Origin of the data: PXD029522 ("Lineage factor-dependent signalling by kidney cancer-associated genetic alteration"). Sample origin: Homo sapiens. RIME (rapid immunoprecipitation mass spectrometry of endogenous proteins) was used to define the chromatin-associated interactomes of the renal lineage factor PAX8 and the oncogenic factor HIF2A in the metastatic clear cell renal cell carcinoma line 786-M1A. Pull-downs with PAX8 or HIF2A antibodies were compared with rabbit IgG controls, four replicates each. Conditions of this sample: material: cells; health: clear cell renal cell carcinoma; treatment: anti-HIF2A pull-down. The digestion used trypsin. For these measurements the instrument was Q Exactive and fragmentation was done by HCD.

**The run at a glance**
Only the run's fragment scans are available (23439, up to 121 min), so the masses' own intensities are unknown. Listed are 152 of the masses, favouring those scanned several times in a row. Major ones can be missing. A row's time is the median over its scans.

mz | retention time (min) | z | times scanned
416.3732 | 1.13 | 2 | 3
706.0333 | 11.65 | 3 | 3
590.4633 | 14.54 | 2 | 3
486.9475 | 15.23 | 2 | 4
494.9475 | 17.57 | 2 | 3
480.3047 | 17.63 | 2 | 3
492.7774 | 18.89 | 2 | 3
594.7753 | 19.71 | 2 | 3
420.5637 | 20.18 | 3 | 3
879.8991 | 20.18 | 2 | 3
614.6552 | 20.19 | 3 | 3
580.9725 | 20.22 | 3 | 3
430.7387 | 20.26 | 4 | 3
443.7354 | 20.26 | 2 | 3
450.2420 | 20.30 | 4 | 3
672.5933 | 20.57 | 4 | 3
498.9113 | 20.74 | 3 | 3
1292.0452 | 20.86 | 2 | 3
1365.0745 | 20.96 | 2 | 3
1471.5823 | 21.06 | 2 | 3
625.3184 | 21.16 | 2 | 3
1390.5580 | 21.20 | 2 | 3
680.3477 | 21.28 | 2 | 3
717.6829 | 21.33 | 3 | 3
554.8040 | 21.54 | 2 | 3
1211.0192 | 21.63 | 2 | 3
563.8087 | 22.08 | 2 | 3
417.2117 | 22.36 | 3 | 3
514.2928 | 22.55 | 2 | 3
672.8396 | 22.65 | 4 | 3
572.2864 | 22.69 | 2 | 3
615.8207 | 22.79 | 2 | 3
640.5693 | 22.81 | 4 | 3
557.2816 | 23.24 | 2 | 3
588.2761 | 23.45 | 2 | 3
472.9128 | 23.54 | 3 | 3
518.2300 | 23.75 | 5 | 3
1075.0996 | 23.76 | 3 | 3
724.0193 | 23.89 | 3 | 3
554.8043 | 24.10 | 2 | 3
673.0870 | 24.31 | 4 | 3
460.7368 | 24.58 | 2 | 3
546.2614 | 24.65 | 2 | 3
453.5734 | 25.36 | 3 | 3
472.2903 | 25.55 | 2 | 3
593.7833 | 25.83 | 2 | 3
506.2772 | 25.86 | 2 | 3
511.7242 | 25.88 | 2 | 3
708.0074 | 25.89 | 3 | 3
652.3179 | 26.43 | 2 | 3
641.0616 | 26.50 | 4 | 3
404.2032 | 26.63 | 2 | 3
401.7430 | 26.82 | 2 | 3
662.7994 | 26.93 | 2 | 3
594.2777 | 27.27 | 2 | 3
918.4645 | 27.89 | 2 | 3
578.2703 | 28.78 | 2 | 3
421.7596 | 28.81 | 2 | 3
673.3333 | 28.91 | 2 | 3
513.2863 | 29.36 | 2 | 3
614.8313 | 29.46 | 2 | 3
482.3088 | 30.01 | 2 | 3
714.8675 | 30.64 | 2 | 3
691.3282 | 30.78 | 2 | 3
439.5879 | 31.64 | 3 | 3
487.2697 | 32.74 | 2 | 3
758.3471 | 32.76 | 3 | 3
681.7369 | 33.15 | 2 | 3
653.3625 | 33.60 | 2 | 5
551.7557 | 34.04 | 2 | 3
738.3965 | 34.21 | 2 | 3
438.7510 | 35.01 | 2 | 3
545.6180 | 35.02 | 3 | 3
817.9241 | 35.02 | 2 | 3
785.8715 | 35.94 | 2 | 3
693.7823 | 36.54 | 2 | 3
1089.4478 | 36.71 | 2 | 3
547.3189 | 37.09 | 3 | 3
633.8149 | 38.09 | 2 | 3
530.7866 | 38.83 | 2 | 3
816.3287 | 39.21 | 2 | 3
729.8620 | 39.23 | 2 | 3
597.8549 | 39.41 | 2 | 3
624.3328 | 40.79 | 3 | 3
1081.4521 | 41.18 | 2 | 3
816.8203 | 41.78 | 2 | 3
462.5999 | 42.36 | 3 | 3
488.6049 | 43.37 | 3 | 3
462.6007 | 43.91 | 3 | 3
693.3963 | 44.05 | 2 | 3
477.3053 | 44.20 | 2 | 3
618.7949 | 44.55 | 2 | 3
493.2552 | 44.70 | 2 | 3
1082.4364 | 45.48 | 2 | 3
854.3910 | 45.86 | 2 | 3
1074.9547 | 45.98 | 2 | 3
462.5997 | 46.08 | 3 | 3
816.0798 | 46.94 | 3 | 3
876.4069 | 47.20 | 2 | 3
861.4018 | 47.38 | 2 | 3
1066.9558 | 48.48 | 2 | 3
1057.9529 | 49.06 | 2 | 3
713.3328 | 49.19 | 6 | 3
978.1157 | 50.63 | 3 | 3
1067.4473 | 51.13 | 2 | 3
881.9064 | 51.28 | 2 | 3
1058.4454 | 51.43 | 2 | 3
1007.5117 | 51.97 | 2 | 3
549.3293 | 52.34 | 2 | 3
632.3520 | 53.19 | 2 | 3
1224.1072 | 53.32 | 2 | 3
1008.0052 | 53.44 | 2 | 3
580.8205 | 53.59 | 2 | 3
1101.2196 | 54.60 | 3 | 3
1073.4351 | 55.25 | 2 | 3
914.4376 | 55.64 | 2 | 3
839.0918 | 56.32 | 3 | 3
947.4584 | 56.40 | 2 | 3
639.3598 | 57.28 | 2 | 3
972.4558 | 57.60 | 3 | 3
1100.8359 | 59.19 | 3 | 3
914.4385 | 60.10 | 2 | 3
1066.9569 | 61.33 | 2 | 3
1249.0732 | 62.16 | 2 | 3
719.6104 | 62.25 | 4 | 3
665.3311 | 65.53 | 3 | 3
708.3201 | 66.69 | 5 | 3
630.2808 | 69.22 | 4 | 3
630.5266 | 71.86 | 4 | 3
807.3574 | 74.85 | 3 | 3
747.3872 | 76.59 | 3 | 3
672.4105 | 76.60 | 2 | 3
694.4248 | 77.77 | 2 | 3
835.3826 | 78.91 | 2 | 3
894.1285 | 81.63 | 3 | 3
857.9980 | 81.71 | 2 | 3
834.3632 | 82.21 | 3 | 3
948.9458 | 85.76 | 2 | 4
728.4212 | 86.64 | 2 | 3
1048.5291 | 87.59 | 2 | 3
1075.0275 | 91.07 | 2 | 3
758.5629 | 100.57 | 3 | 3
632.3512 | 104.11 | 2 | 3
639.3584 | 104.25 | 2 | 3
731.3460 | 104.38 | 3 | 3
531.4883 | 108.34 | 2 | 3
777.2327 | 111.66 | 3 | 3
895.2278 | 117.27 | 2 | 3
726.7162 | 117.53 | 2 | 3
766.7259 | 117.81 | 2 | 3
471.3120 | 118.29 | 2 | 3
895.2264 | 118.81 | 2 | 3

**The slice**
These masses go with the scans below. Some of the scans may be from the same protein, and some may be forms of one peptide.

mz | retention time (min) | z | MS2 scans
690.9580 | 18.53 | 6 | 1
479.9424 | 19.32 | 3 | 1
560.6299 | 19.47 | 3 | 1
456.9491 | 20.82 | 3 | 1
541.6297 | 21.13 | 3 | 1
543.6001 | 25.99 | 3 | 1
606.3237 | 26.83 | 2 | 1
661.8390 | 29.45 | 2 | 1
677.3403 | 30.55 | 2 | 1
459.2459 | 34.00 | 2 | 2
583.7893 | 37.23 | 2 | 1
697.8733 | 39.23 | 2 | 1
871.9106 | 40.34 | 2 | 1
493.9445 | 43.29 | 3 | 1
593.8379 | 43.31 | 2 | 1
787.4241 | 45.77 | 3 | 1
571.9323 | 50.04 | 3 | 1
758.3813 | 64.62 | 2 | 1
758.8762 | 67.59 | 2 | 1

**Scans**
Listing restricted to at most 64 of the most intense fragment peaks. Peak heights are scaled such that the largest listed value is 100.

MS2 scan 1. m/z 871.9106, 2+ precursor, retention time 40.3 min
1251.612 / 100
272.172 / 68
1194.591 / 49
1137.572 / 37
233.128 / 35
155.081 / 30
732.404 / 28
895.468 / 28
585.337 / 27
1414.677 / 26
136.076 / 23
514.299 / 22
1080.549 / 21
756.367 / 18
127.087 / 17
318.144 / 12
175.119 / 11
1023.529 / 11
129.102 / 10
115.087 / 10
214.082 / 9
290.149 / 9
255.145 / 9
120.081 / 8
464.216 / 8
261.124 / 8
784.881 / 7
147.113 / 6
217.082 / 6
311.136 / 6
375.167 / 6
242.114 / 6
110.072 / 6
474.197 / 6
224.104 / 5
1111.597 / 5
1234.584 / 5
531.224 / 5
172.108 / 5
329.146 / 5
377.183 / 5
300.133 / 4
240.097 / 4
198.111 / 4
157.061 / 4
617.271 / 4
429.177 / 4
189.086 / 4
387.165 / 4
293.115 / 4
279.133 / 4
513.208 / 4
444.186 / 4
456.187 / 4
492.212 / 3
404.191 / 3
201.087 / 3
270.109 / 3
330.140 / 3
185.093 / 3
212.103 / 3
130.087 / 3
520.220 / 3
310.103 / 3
Proposed sequence: SSGPYGGGGQYFAK(+114.03)PR (90%)
Protein: Heterogeneous nuclear ribonucleoprotein A1 (HNRNPA1, P09651)
Peak assignments:
y1 175.119
y2 272.172
y3 514.299
y4 585.337
y5 732.404
y6 895.468
y7 1023.529
y8 1080.549
y9 1137.572
y10 1194.591
y11 1251.612
y12 1414.677
y13²⁺ 756.367
y14²⁺ 784.881
b4 329.146
b5 492.212
y2-NH3 255.145
y11-NH3 1234.584
b2-H2O 157.061
b3-H2O 214.082
b4-H2O 311.136
b5-H2O 474.197
b6-H2O 531.224
a5 464.216
GP-CO internal 127.087
GP internal 155.081
SGP-H2O internal 224.104
PY-CO internal 233.128
SGP internal 242.114
PY internal 261.124
GGGQ internal 300.133
GPY internal 318.144
GPYG internal 375.167
F immonium 120.081
Y immonium 136.076

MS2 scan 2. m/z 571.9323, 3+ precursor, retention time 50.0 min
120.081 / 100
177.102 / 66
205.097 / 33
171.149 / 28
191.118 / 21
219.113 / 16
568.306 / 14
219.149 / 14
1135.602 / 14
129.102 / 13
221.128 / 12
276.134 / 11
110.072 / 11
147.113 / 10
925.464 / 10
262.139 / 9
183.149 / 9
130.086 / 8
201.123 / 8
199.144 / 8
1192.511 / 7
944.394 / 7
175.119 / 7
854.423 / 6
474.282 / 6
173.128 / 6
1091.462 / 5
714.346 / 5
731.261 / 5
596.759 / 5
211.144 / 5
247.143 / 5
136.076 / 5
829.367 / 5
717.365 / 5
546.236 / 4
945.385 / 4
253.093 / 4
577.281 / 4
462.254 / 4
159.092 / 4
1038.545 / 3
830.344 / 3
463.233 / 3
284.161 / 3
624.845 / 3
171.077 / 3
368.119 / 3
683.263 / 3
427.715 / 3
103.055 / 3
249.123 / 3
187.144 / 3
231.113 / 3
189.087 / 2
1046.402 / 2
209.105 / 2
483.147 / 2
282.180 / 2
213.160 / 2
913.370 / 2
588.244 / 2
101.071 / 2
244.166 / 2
Proposed sequence: GFAFVTFDDHDTVDK (99%)
Protein: Heterogeneous nuclear ribonucleoprotein A3 (HNRNPA3, P51991)
Peak assignments:
y1 147.113
y2 262.139
y4 462.254
y5 577.281
y6 714.346
y7 829.367
y8 944.394
y9 1091.462
y9²⁺ 546.236
y10 1192.511
y10²⁺ 596.759
b2 205.097
b3 276.134
y1-H2O 129.102
y1-NH3 130.086
y10-NH3²⁺ 588.244
a2 177.102
VT-CO internal 173.128
FA-CO internal 191.118
VT internal 201.123
FA internal 219.113
FV-CO internal 219.149
TF-CO internal 221.128
TF-H2O internal 231.113
FV internal 247.143
TF internal 249.123
DH internal 253.093
DDH internal 368.119
DDHD internal 483.147
H immonium 110.072
F immonium 120.081

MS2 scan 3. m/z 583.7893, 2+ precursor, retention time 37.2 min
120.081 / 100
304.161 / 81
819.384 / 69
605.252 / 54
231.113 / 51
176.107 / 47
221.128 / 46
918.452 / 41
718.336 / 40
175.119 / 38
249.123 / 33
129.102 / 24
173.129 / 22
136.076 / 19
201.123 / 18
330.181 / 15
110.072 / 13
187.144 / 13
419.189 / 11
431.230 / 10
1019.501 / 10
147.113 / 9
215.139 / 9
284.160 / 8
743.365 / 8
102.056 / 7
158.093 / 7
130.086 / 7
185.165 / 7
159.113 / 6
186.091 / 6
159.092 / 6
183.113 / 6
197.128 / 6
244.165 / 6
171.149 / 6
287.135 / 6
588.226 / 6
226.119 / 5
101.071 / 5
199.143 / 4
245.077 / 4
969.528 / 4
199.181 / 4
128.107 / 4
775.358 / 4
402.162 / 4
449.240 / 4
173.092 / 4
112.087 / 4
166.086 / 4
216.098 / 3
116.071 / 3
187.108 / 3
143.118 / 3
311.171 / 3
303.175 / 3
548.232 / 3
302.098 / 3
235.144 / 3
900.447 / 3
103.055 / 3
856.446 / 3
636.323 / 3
Proposed sequence: FTVTIGEDER (99%)
Protein: Zinc finger CCCH domain-containing protein 18 (ZC3H18, Q86VM9)
Peak assignments:
y1 175.119
y2 304.161
y3 419.189
y4 548.232
y5 605.252
y6 718.336
y7 819.384
y8 918.452
y9 1019.501
b2 249.123
b4 449.240
y1-NH3 158.093
y2-NH3 287.135
y3-NH3 402.162
y5-NH3 588.226
y8-H2O 900.447
b2-H2O 231.113
b3-H2O 330.181
b4-H2O 431.230
a2 221.128
TV-CO internal 173.129
TV-H2O internal 183.113
TI-CO internal 187.144
TI-H2O internal 197.128
TV internal 201.123
TI internal 215.139
ED internal 245.077
GED internal 302.098
E immonium 102.056
R-NH3 immonium 112.087
F immonium 120.081

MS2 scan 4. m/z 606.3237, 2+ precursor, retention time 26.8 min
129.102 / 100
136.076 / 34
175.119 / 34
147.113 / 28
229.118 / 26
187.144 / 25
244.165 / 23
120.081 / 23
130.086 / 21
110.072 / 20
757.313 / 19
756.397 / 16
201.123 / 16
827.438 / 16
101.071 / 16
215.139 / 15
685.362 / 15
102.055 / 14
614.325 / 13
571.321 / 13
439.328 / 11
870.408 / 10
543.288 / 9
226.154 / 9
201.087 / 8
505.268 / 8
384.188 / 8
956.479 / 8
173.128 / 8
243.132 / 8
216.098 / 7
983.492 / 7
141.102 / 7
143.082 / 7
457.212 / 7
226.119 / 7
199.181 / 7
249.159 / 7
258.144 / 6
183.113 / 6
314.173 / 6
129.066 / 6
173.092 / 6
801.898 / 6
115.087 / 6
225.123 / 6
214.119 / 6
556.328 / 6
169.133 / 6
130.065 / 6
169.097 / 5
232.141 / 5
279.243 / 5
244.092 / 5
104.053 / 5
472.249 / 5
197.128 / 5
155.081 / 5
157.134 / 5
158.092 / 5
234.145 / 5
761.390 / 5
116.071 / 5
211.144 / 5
Proposed sequence: AALEAAAAAAPER (99%)
Protein: E3 ubiquitin-protein ligase ZNF598 (ZNF598, Q86UK7)
Peak assignments:
y1 175.119
y4 472.249
y5 543.288
y6 614.325
y7 685.362
y8 756.397
y9 827.438
y10 956.479
b2 143.082
y1-NH3 158.092
y3-NH3 384.188
a2 115.087
E immonium 102.055

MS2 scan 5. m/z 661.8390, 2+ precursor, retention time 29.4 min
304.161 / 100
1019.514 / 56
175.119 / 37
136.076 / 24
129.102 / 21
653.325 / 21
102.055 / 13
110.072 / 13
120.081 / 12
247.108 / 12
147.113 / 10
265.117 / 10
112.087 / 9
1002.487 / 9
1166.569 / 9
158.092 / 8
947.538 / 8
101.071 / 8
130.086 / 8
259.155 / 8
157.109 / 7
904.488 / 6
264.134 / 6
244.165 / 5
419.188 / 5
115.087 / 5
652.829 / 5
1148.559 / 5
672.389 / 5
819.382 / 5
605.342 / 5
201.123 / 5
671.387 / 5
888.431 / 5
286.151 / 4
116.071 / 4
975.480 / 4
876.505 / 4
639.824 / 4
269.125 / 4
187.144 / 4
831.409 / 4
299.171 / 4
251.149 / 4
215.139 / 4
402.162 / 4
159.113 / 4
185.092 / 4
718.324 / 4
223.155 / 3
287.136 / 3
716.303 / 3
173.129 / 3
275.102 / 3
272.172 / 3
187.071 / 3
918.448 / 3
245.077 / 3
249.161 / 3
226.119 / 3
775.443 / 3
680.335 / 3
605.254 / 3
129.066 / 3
Against scan 3, this peptide measures about 156.10 Da heavier. Shared peaks include that scan's y1, y2, y3, y5, y7 and y8. Shifted by that mass: that scan's b4 to 605.342 (b5 here).
Proposed sequence: RFTVTIGEDER (65%); or RTFVTIGEDER (35%)
Protein: Zinc finger CCCH domain-containing protein 18 (ZC3H18, Q86VM9), if the peptide is right
Peak assignments under the best match:
y1 175.119
y2 304.161
y3 419.188
y5 605.254
y7 819.382
y8 918.448
y10 1166.569
b5 605.342
b7 775.443
b8 904.488
b9 1019.514
b10 1148.559
y1-H2O 157.109
y1-NH3 158.092
y2-H2O 286.151
y2-NH3 287.136
y3-NH3 402.162
b9-NH3 1002.487
prec-H2O²⁺ 652.829
prec-NH3²⁺ 653.325
TV-CO internal 173.129
GE internal 187.071
TI-CO internal 187.144
TV internal 201.123
TI internal 215.139
ED internal 245.077
E immonium 102.055
R-NH3 immonium 112.087
F immonium 120.081

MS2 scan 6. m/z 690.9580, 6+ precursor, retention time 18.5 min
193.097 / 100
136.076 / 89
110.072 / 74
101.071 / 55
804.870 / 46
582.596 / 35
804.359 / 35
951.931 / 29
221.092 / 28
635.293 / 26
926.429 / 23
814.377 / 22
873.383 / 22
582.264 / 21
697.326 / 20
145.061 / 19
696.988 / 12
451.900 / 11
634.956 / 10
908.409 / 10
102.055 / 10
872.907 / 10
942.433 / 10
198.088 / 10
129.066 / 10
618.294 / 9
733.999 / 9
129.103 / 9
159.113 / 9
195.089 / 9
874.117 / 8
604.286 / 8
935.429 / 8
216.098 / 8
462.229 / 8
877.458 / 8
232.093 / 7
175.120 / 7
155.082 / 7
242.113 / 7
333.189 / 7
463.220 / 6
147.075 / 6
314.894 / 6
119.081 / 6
Proposed sequence: GYSGSQASDNEGHSEDSDTQSVSAHGQAGSHQQSHQESAR (90%)
Protein: Filaggrin (FLG, P20930), a common contaminant
Peak assignments:
y1 175.120
y3 333.189
y4 462.229
y7 814.377
y8 942.433
y10²⁺ 604.286
y15²⁺ 804.359
y16²⁺ 872.907
y16³⁺ 582.264
y17²⁺ 908.409
y18²⁺ 951.931
y18³⁺ 634.956
y20³⁺ 696.988
b2 221.092
a2 193.097
AG internal 129.066
SG internal 145.061
GH internal 195.089
SQ-H2O internal 198.088
SQ internal 216.098
SGS internal 232.093
Q immonium 101.071
E immonium 102.055
H immonium 110.072
Y immonium 136.076
y16³⁺ isotope 582.596
y20³⁺ isotope 697.326

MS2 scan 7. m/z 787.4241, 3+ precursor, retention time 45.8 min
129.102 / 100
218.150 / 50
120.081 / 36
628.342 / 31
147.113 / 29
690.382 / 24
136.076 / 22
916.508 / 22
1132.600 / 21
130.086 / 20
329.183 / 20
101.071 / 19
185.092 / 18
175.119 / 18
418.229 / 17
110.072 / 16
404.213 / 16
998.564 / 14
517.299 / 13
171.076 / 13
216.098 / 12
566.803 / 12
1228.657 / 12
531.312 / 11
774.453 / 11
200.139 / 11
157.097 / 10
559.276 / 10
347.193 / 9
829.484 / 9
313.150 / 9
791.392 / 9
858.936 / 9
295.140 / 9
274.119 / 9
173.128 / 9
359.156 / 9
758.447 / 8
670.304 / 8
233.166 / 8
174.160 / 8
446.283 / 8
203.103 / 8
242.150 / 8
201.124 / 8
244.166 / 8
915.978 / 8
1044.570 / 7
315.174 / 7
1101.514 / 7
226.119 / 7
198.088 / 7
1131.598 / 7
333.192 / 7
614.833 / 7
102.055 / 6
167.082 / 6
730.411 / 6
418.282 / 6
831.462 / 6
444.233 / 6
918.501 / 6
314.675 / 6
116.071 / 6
Proposed sequence: IFLITLDNSDPSLKSGNGIP(+15.99)SR (30%)
Protein: Ubiquitin conjugation factor E4 A (UBE4A, Q14139), if the peptide is right
Peak assignments:
y1 175.119
y10 1044.570
y11 1131.598
y12 1228.657
y12²⁺ 614.833
b10 1132.600
a2 233.166
F immonium 120.081

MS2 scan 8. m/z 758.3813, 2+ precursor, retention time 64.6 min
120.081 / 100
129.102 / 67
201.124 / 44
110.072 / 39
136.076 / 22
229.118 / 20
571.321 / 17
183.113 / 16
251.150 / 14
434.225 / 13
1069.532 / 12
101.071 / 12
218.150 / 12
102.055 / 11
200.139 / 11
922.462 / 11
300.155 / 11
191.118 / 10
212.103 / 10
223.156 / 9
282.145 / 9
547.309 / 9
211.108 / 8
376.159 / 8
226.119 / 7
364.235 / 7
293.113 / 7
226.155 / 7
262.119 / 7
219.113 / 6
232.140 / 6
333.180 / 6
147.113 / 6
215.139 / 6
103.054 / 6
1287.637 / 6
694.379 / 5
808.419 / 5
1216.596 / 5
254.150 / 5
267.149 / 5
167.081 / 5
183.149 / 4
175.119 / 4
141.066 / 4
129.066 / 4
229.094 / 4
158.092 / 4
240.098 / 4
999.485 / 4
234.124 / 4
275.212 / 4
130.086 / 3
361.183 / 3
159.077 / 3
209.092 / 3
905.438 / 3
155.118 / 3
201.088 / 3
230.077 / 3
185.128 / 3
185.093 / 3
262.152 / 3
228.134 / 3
Proposed sequence: EVAFFNNFLTDAK (99%)
Protein: Serrate RNA effector molecule homolog (SRRT, Q9BXP5)
Peak assignments:
y1 147.113
y2 218.150
y3 333.180
y4 434.225
y5 547.309
y6 694.379
y7 808.419
y8 922.462
y9 1069.532
y10 1216.596
y11 1287.637
b2 229.118
b3 300.155
y1-H2O 129.102
y1-NH3 130.086
y2-H2O 200.139
y8-NH3 905.438
b2-H2O 211.108
b3-H2O 282.145
a1 102.055
a2 201.124
AF-CO internal 191.118
LT internal 215.139
AF internal 219.113
NN internal 229.094
FN-CO internal 234.124
FN internal 262.119
FNN internal 376.159
F immonium 120.081

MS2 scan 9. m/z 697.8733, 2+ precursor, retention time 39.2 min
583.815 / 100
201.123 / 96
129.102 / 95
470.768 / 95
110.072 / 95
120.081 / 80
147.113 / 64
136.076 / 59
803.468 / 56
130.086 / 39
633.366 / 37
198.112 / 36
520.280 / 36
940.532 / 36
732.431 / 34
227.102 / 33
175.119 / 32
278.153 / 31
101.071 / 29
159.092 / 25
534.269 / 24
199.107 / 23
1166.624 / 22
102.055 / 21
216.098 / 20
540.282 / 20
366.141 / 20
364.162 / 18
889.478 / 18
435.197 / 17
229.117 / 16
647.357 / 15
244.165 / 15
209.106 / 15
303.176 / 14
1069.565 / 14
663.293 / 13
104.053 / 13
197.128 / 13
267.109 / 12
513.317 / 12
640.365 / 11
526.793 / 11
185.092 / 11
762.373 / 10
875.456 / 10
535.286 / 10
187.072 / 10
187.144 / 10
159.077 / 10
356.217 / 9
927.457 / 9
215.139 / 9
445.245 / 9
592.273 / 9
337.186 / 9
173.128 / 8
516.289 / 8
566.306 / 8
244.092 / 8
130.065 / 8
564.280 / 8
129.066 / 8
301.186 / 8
Proposed sequence: DLPEHAVLK(+114.03)MK (90%)
Protein: Heterogeneous nuclear ribonucleoprotein U (HNRNPU, Q00839)
Peak assignments:
y1 147.113
y2 278.153
y3 520.280
y4 633.366
y5 732.431
y6 803.468
y7 940.532
y7²⁺ 470.768
y8 1069.565
y8²⁺ 535.286
y9 1166.624
y9²⁺ 583.815
y10²⁺ 640.365
b2 229.117
b5 592.273
b7 762.373
b8 875.456
y1-H2O 129.102
y1-NH3 130.086
a2 201.123
a5 564.280
PE-CO internal 199.107
PE internal 227.102
EH internal 267.109
LK(+114.03) internal 356.217
PEH internal 364.162
PEHA internal 435.197
PEHAV internal 534.269
E immonium 102.055
M immonium 104.053
H immonium 110.072

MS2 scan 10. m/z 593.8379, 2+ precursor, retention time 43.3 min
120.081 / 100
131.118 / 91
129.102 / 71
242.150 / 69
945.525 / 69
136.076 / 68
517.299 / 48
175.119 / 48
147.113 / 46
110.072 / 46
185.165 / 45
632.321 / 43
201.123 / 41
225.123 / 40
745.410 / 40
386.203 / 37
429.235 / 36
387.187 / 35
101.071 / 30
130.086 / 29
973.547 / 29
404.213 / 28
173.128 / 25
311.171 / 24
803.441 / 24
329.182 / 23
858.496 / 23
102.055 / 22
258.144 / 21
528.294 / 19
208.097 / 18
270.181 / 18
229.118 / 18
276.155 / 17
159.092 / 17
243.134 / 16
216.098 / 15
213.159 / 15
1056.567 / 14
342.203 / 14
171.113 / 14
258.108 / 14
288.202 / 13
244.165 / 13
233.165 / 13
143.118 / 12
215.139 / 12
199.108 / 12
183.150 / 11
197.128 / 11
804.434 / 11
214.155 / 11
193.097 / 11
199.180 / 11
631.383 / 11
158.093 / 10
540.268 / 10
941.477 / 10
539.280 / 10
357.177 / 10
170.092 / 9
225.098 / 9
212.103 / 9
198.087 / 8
Proposed sequence: IQSLLDIQEK (99%)
Protein: Ubiquitin carboxyl-terminal hydrolase 7 (USP7, Q93009)
Peak assignments:
y1 147.113
y2 276.155
y3 404.213
y4 517.299
y5 632.321
y6 745.410
y7 858.496
y8 945.525
b2 242.150
b3 329.182
y1-H2O 129.102
y1-NH3 130.086
y2-H2O 258.144
y3-H2O 386.203
y3-NH3 387.187
y9-NH3 1056.567
y9-H2O²⁺ 528.294
b2-NH3 225.123
b3-H2O 311.171
a2 214.155
LLD internal 342.203
DIQ internal 357.177
SLLD internal 429.235
Q immonium 101.071
E immonium 102.055

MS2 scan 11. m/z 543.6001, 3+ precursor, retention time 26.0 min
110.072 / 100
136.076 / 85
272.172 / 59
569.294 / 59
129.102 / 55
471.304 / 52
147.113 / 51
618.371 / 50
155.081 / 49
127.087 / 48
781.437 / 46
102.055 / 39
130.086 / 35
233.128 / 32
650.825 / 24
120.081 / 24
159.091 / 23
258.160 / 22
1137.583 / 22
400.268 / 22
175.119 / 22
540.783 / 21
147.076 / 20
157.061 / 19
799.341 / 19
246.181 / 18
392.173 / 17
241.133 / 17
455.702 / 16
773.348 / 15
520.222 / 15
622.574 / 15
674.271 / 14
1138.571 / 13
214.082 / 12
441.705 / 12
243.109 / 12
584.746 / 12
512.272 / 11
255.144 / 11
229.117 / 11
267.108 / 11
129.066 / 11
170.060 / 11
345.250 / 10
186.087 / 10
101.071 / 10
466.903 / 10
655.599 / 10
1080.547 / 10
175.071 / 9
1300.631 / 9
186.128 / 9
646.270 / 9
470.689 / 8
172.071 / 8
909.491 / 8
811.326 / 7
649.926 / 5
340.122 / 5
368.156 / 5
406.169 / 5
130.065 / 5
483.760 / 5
Against scan 1, the neutral mass is about 114.03 Da lighter. Recurring here: scan 1's y1 and y2. Moved by the same mass: that scan's y3 to 400.268, y4 to 471.304, y5 to 618.371, y6 to 781.437, y7 to 909.491.
Proposed sequence: SSGPYGGGGQYFAKPR (99%)
Protein: Heterogeneous nuclear ribonucleoprotein A1 (HNRNPA1, P09651)
Peak assignments:
y1 175.119
y2 272.172
y3 400.268
y4 471.304
y5 618.371
y6 781.437
y7 909.491
y8²⁺ 483.760
y9²⁺ 512.272
y10²⁺ 540.783
y11 1137.583
y11²⁺ 569.294
y12 1300.631
y12²⁺ 650.825
b2 175.071
y2-NH3 255.144
b2-H2O 157.061
b3-H2O 214.082
a2 147.076
GP-CO internal 127.087
GP internal 155.081
GGG internal 172.071
GQ internal 186.087
GGQ internal 243.109
GGQY internal 406.169
Q immonium 101.071
F immonium 120.081
Y immonium 136.076

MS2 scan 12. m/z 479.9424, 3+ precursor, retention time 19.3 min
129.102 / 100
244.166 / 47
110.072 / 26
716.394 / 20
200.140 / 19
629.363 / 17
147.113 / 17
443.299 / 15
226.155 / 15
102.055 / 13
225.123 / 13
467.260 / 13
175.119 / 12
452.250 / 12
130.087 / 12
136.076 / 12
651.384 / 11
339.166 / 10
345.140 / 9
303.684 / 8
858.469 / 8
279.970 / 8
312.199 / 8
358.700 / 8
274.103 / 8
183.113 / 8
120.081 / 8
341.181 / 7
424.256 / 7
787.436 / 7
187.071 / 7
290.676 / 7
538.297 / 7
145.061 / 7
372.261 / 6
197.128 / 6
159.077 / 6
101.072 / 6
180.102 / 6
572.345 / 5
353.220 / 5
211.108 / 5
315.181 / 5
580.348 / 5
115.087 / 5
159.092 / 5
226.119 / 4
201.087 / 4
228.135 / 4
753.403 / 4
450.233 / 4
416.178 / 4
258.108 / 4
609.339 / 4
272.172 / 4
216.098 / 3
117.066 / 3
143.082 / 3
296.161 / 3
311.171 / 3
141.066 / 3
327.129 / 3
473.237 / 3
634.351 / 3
Proposed sequence: LFLGGLDALYSLR (75%); or TLLHLGSSAPGKEK (5%)
Protein: Semaphorin-3G (SEMA3G, Q9NS98), if the peptide is right
Peak assignments under the best match:
y1 175.119
y4 538.297
y5 651.384
b7 716.394
b8 787.436
y5-NH3 634.351
y8-NH3²⁺ 467.260
F immonium 120.081
Y immonium 136.076

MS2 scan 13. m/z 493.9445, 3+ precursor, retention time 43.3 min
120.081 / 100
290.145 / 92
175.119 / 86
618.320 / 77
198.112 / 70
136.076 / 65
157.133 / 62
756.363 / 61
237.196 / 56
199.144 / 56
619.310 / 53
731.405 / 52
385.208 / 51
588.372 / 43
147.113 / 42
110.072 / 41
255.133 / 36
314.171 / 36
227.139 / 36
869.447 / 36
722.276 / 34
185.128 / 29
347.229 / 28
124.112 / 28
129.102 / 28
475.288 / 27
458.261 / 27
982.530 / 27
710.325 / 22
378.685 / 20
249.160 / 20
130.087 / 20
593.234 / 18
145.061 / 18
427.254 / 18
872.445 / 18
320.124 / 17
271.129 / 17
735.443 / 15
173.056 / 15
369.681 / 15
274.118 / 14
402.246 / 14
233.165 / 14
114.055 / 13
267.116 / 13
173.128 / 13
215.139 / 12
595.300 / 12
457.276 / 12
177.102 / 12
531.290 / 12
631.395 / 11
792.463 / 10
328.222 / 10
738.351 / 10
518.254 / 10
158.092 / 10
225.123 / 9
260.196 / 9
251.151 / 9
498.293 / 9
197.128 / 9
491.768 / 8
Proposed sequence: LAAK(+114.03)LIHTLDDR (90%)
Protein: Serrate RNA effector molecule homolog (SRRT, Q9BXP5)
Peak assignments:
y1 175.119
y2 290.145
y4 518.254
y5 619.310
y6 756.363
y6²⁺ 378.685
y7 869.447
y8 982.530
y8²⁺ 491.768
b2 185.128
b4 498.293
y1-NH3 158.092
y6-H2O 738.351
y6-H2O²⁺ 369.681
a2 157.133
AAK(+114.03) internal 385.208
AK(+114.03)L internal 427.254
H immonium 110.072

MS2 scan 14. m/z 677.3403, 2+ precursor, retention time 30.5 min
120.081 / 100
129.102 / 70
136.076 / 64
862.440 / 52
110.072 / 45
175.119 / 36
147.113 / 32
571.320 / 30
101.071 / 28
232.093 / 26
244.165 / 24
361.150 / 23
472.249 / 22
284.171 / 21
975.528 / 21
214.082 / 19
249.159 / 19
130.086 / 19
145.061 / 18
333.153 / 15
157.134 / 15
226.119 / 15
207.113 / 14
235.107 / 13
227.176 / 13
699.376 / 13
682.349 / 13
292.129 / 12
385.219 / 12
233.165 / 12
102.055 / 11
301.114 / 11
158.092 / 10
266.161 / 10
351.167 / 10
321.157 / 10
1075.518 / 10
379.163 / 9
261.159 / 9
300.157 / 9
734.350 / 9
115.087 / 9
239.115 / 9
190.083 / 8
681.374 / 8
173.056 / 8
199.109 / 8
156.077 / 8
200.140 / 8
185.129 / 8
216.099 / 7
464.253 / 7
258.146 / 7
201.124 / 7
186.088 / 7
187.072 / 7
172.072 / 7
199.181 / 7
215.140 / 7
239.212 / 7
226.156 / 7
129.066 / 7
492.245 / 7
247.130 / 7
Proposed sequence: SGSFLYQVSTHK (90%)
Protein: Filaggrin (FLG, P20930), a common contaminant
Peak assignments:
y1 147.113
y2 284.171
y3 385.219
y4 472.249
y5 571.320
y6 699.376
y7 862.440
y8 975.528
b2 145.061
b3 232.093
b4 379.163
b5 492.245
y1-H2O 129.102
y1-NH3 130.086
y2-H2O 266.161
y6-H2O 681.374
y6-NH3 682.349
b3-H2O 214.082
b4-H2O 361.150
a4 351.167
a5 464.253
SF-CO internal 207.113
FL-CO internal 233.165
SF internal 235.107
TH internal 239.115
FL internal 261.159
YQ internal 292.129
Q immonium 101.071
H immonium 110.072
F immonium 120.081
Y immonium 136.076

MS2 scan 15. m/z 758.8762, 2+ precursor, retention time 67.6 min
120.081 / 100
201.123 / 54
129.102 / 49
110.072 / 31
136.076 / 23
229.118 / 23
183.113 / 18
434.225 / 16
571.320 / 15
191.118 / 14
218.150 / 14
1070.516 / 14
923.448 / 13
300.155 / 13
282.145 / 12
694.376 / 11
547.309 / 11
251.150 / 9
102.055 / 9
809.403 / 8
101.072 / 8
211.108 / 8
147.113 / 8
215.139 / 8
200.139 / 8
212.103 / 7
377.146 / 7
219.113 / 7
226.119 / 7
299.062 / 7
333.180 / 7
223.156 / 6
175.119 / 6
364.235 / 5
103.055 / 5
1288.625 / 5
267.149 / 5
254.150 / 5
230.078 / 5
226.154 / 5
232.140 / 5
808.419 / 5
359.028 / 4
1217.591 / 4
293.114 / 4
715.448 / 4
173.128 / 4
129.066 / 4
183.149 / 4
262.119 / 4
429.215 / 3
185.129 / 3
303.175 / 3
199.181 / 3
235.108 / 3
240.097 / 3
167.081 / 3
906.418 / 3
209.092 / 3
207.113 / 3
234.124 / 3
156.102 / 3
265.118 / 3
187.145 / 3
Against scan 8, the neutral mass is about 0.99 Da heavier. The peaks in common include that scan's b2, b3, y1, y2, y3, y4, y5 and y6. Moved by the same mass: scan 8's y7 to 809.403, y8 to 923.448, y9 to 1070.516, y10 to 1217.591, y11 to 1288.625.
Proposed sequence: EVAFFNN(+0.98)FLTDAK (55%); or EVAFFN(+0.98)NFLTDAK (45%)
Protein: Serrate RNA effector molecule homolog (SRRT, Q9BXP5)
Peak assignments under the best match:
y1 147.113
y2 218.150
y3 333.180
y4 434.225
y5 547.309
y6 694.376
y7 809.403
y8 923.448
y9 1070.516
y10 1217.591
y11 1288.625
b2 229.118
b3 300.155
y1-H2O 129.102
y2-H2O 200.139
y8-NH3 906.418
b2-H2O 211.108
b3-H2O 282.145
b4-H2O 429.215
a1 102.055
a2 201.123
LT-CO internal 187.145
AF-CO internal 191.118
LT internal 215.139
AF internal 219.113
NN(+0.98) internal 230.078
FN-CO internal 234.124
FN internal 262.119
FNN(+0.98) internal 377.146
F immonium 120.081

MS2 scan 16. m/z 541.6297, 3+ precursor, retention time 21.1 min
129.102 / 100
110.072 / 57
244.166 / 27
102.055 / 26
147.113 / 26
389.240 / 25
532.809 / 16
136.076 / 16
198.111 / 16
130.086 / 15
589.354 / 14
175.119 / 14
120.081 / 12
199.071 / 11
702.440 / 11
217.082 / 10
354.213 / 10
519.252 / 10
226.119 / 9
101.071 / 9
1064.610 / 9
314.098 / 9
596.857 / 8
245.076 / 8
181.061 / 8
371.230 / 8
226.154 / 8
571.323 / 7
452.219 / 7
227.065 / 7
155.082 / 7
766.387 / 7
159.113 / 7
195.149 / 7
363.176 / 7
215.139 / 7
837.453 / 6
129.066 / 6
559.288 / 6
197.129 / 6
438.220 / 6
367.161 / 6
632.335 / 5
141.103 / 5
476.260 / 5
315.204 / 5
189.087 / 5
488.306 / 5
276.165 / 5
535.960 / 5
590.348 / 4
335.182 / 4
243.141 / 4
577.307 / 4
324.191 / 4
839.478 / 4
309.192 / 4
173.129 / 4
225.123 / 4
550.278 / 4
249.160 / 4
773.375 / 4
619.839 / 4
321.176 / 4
Proposed sequence: EDSVKPGAHLTVK(+114.03)K (90%)
Protein: Heterogeneous nuclear ribonucleoprotein A3 (HNRNPA3, P51991)
Peak assignments:
y1 147.113
y2 389.240
y3 488.306
y4 589.354
y5 702.440
y9 1064.610
y9²⁺ 532.809
y10²⁺ 596.857
b2 245.076
y1-H2O 129.102
y1-NH3 130.086
y2-H2O 371.230
b2-H2O 227.065
b3-H2O 314.098
b9-H2O²⁺ 452.219
b11-H2O²⁺ 559.288
a1 102.055
a2 217.082
prec-NH3³⁺ 535.960
PGA internal 226.119
SVK internal 315.204
KPGA internal 354.213
PGAH internal 363.176
PGAHL internal 476.260
PGAHLT internal 577.307
H immonium 110.072

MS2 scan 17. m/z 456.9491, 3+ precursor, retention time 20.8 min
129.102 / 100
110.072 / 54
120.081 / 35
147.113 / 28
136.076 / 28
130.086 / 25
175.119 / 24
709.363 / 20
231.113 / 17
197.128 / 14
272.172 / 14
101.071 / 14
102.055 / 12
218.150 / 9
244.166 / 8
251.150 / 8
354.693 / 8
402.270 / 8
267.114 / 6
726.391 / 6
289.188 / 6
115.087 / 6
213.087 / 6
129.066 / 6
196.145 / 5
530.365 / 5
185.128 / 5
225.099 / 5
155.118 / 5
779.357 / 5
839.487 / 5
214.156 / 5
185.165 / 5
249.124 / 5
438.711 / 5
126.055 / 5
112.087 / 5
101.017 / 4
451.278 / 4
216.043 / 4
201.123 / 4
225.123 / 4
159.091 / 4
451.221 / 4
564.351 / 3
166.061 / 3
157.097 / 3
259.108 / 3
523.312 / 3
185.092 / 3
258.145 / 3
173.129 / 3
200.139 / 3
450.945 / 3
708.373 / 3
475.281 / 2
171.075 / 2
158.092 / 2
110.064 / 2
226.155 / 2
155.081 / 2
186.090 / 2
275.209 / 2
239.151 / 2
Proposed sequence: QIVRNDIKLAAK (99%)
Protein: Serrate RNA effector molecule homolog (SRRT, Q9BXP5)
Peak assignments:
y1 147.113
y2 218.150
y3 289.188
y4 402.270
y5 530.365
y10²⁺ 564.351
b6 726.391
b7 839.487
y1-H2O 129.102
y1-NH3 130.086
y2-H2O 200.139
y2-NH3 201.123
b2-NH3 225.123
b6-H2O 708.373
b6-NH3 709.363
b6-H2O²⁺ 354.693
b8-H2O²⁺ 475.281
a1 101.071
a2 214.156
prec-H2O³⁺ 450.945
prec-NH3³⁺ 451.278
R-NH3 immonium 112.087

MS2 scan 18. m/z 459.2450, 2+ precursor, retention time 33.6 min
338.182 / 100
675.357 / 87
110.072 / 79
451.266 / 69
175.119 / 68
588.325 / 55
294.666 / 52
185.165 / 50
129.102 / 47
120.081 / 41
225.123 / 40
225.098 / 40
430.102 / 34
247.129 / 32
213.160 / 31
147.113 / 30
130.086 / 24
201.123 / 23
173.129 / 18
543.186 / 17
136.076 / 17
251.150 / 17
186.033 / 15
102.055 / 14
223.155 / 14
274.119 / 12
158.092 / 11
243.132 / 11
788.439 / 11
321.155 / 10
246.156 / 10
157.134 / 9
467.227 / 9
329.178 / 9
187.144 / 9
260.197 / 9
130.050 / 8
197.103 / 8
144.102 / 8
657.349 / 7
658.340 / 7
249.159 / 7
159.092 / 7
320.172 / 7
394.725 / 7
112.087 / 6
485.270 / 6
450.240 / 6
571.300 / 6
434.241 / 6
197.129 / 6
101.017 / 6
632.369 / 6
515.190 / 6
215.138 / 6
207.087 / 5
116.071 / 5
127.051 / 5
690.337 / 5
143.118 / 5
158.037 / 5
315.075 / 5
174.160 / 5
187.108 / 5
Proposed sequence: (+42.01)-SLSHLYR (99%)
Protein: Tuftelin-interacting protein 11 (TFIP11, Q9UBB9)
Peak assignments:
y1 175.119
y2 338.182
y3 451.266
y4 588.325
y4²⁺ 294.666
y5 675.357
y6 788.439
y6²⁺ 394.725
b1 130.050
b2 243.132
b4 467.227
y1-NH3 158.092
y2-H2O 320.172
y2-NH3 321.155
y3-NH3 434.241
y4-NH3 571.300
y5-H2O 657.349
y5-H2O²⁺ 329.178
b2-H2O 225.123
a1 102.055
a2 215.138
prec-H2O²⁺ 450.240
LS-CO internal 173.129
SH-CO internal 197.103
LS internal 201.123
SH-H2O internal 207.087
HL-CO internal 223.155
SH internal 225.098
HL internal 251.150
H immonium 110.072
R-NH3 immonium 112.087
Y immonium 136.076

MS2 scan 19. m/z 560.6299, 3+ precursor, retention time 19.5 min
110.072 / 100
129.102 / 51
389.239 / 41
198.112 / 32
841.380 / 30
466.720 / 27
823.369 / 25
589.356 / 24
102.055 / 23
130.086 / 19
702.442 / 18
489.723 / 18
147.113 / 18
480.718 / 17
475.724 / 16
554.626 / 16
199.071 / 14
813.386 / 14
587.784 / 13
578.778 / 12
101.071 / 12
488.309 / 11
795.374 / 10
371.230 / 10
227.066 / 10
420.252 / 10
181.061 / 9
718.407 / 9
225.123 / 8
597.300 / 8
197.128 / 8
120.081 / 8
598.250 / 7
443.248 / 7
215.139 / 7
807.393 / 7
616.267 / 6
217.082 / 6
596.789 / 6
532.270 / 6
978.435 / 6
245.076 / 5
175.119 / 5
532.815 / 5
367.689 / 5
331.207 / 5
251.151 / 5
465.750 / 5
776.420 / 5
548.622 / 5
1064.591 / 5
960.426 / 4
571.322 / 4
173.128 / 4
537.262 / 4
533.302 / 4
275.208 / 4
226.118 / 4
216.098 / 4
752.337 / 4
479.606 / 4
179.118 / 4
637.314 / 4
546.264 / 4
Proposed sequence: EDSQRPGAHLTVK(+114.03)K (90%)
Protein: Heterogeneous nuclear ribonucleoprotein A1 (HNRNPA1, P09651) (or a close relative)
Peak assignments:
y1 147.113
y2 389.239
y3 488.309
y4 589.356
y5 702.442
y6²⁺ 420.252
y9²⁺ 532.815
y12²⁺ 718.407
b2 245.076
b5 616.267
b8 841.380
b9 978.435
b9²⁺ 489.723
b10²⁺ 546.264
b11²⁺ 596.789
y1-H2O 129.102
y1-NH3 130.086
y2-H2O 371.230
b2-H2O 227.066
b5-H2O 598.250
b7-H2O 752.337
b8-H2O 823.369
b9-H2O 960.426
b9-H2O²⁺ 480.718
b10-H2O²⁺ 537.262
b11-H2O²⁺ 587.784
b12-H2O²⁺ 637.314
a1 102.055
a2 217.082
a8 813.386
prec-H2O³⁺ 554.626
LT-H2O internal 197.128
LT internal 215.139
SQ internal 216.098
PGA internal 226.118
HL internal 251.151
TVK(+114.03) internal 443.248
Q immonium 101.071
H immonium 110.072

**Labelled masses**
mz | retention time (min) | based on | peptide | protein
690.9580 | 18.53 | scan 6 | GYSGSQASDNEGHSEDSDTQSVSAHGQAGSHQQSHQESAR | FLG, a contaminant
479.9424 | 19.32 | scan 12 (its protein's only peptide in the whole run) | LFLGGLDALYSLR (uncertain) | SEMA3G, if the peptide is right (rests on one peptide)
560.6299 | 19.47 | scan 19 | EDSQRPGAHLTVK(+114.03)K | HNRNPA1 (or a close relative)
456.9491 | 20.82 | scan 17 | QIVRNDIKLAAK | SRRT
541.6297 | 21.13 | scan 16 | EDSVKPGAHLTVK(+114.03)K | HNRNPA3
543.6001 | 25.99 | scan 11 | SSGPYGGGGQYFAKPR | HNRNPA1
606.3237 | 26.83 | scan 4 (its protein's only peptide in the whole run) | AALEAAAAAAPER | ZNF598 (rests on one peptide)
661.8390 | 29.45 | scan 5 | RFTVTIGEDER (uncertain) | ZC3H18, if the peptide is right
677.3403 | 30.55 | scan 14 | SGSFLYQVSTHK | FLG, a contaminant
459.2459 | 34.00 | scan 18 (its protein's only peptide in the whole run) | (+42.01)-SLSHLYR | TFIP11 (rests on one peptide)
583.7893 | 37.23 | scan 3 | FTVTIGEDER | ZC3H18
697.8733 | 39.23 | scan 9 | DLPEHAVLK(+114.03)MK | HNRNPU
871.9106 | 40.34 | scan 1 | SSGPYGGGGQYFAK(+114.03)PR | HNRNPA1
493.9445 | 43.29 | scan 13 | LAAK(+114.03)LIHTLDDR | SRRT
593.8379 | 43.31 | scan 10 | IQSLLDIQEK | USP7
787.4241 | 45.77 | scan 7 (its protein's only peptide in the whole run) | IFLITLDNSDPSLKSGNGIP(+15.99)SR (only a guess) | UBE4A, if the peptide is right (rests on one peptide)
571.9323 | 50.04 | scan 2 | GFAFVTFDDHDTVDK | HNRNPA3
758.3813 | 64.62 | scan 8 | EVAFFNNFLTDAK | SRRT
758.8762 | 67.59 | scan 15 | EVAFFNN(+0.98)FLTDAK (site uncertain) | SRRT

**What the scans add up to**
- Scans 1, 11 and 19: 2 peptides of Heterogeneous nuclear ribonucleoprotein A1 (HNRNPA1, P09651). These scans cover residues 93-106 and 337-352 of its 372 residues. 1 of the peptides could also come from a close relative.
- Scans 2 and 16: 2 peptides of Heterogeneous nuclear ribonucleoprotein A3 (HNRNPA3, P51991). These scans cover residues 114-127 and 168-182 of its 378 residues.
- Scans 6 and 14: 2 peptides of Filaggrin (FLG, P20930), a common contaminant. These scans cover residues 790-801 and 2686-2725 of its 4061 residues.
- Scans 8, 13, 15 and 17: 3 peptides of Serrate RNA effector molecule homolog (SRRT, Q9BXP5). These scans cover residues 515-534 and 746-758 of its 876 residues.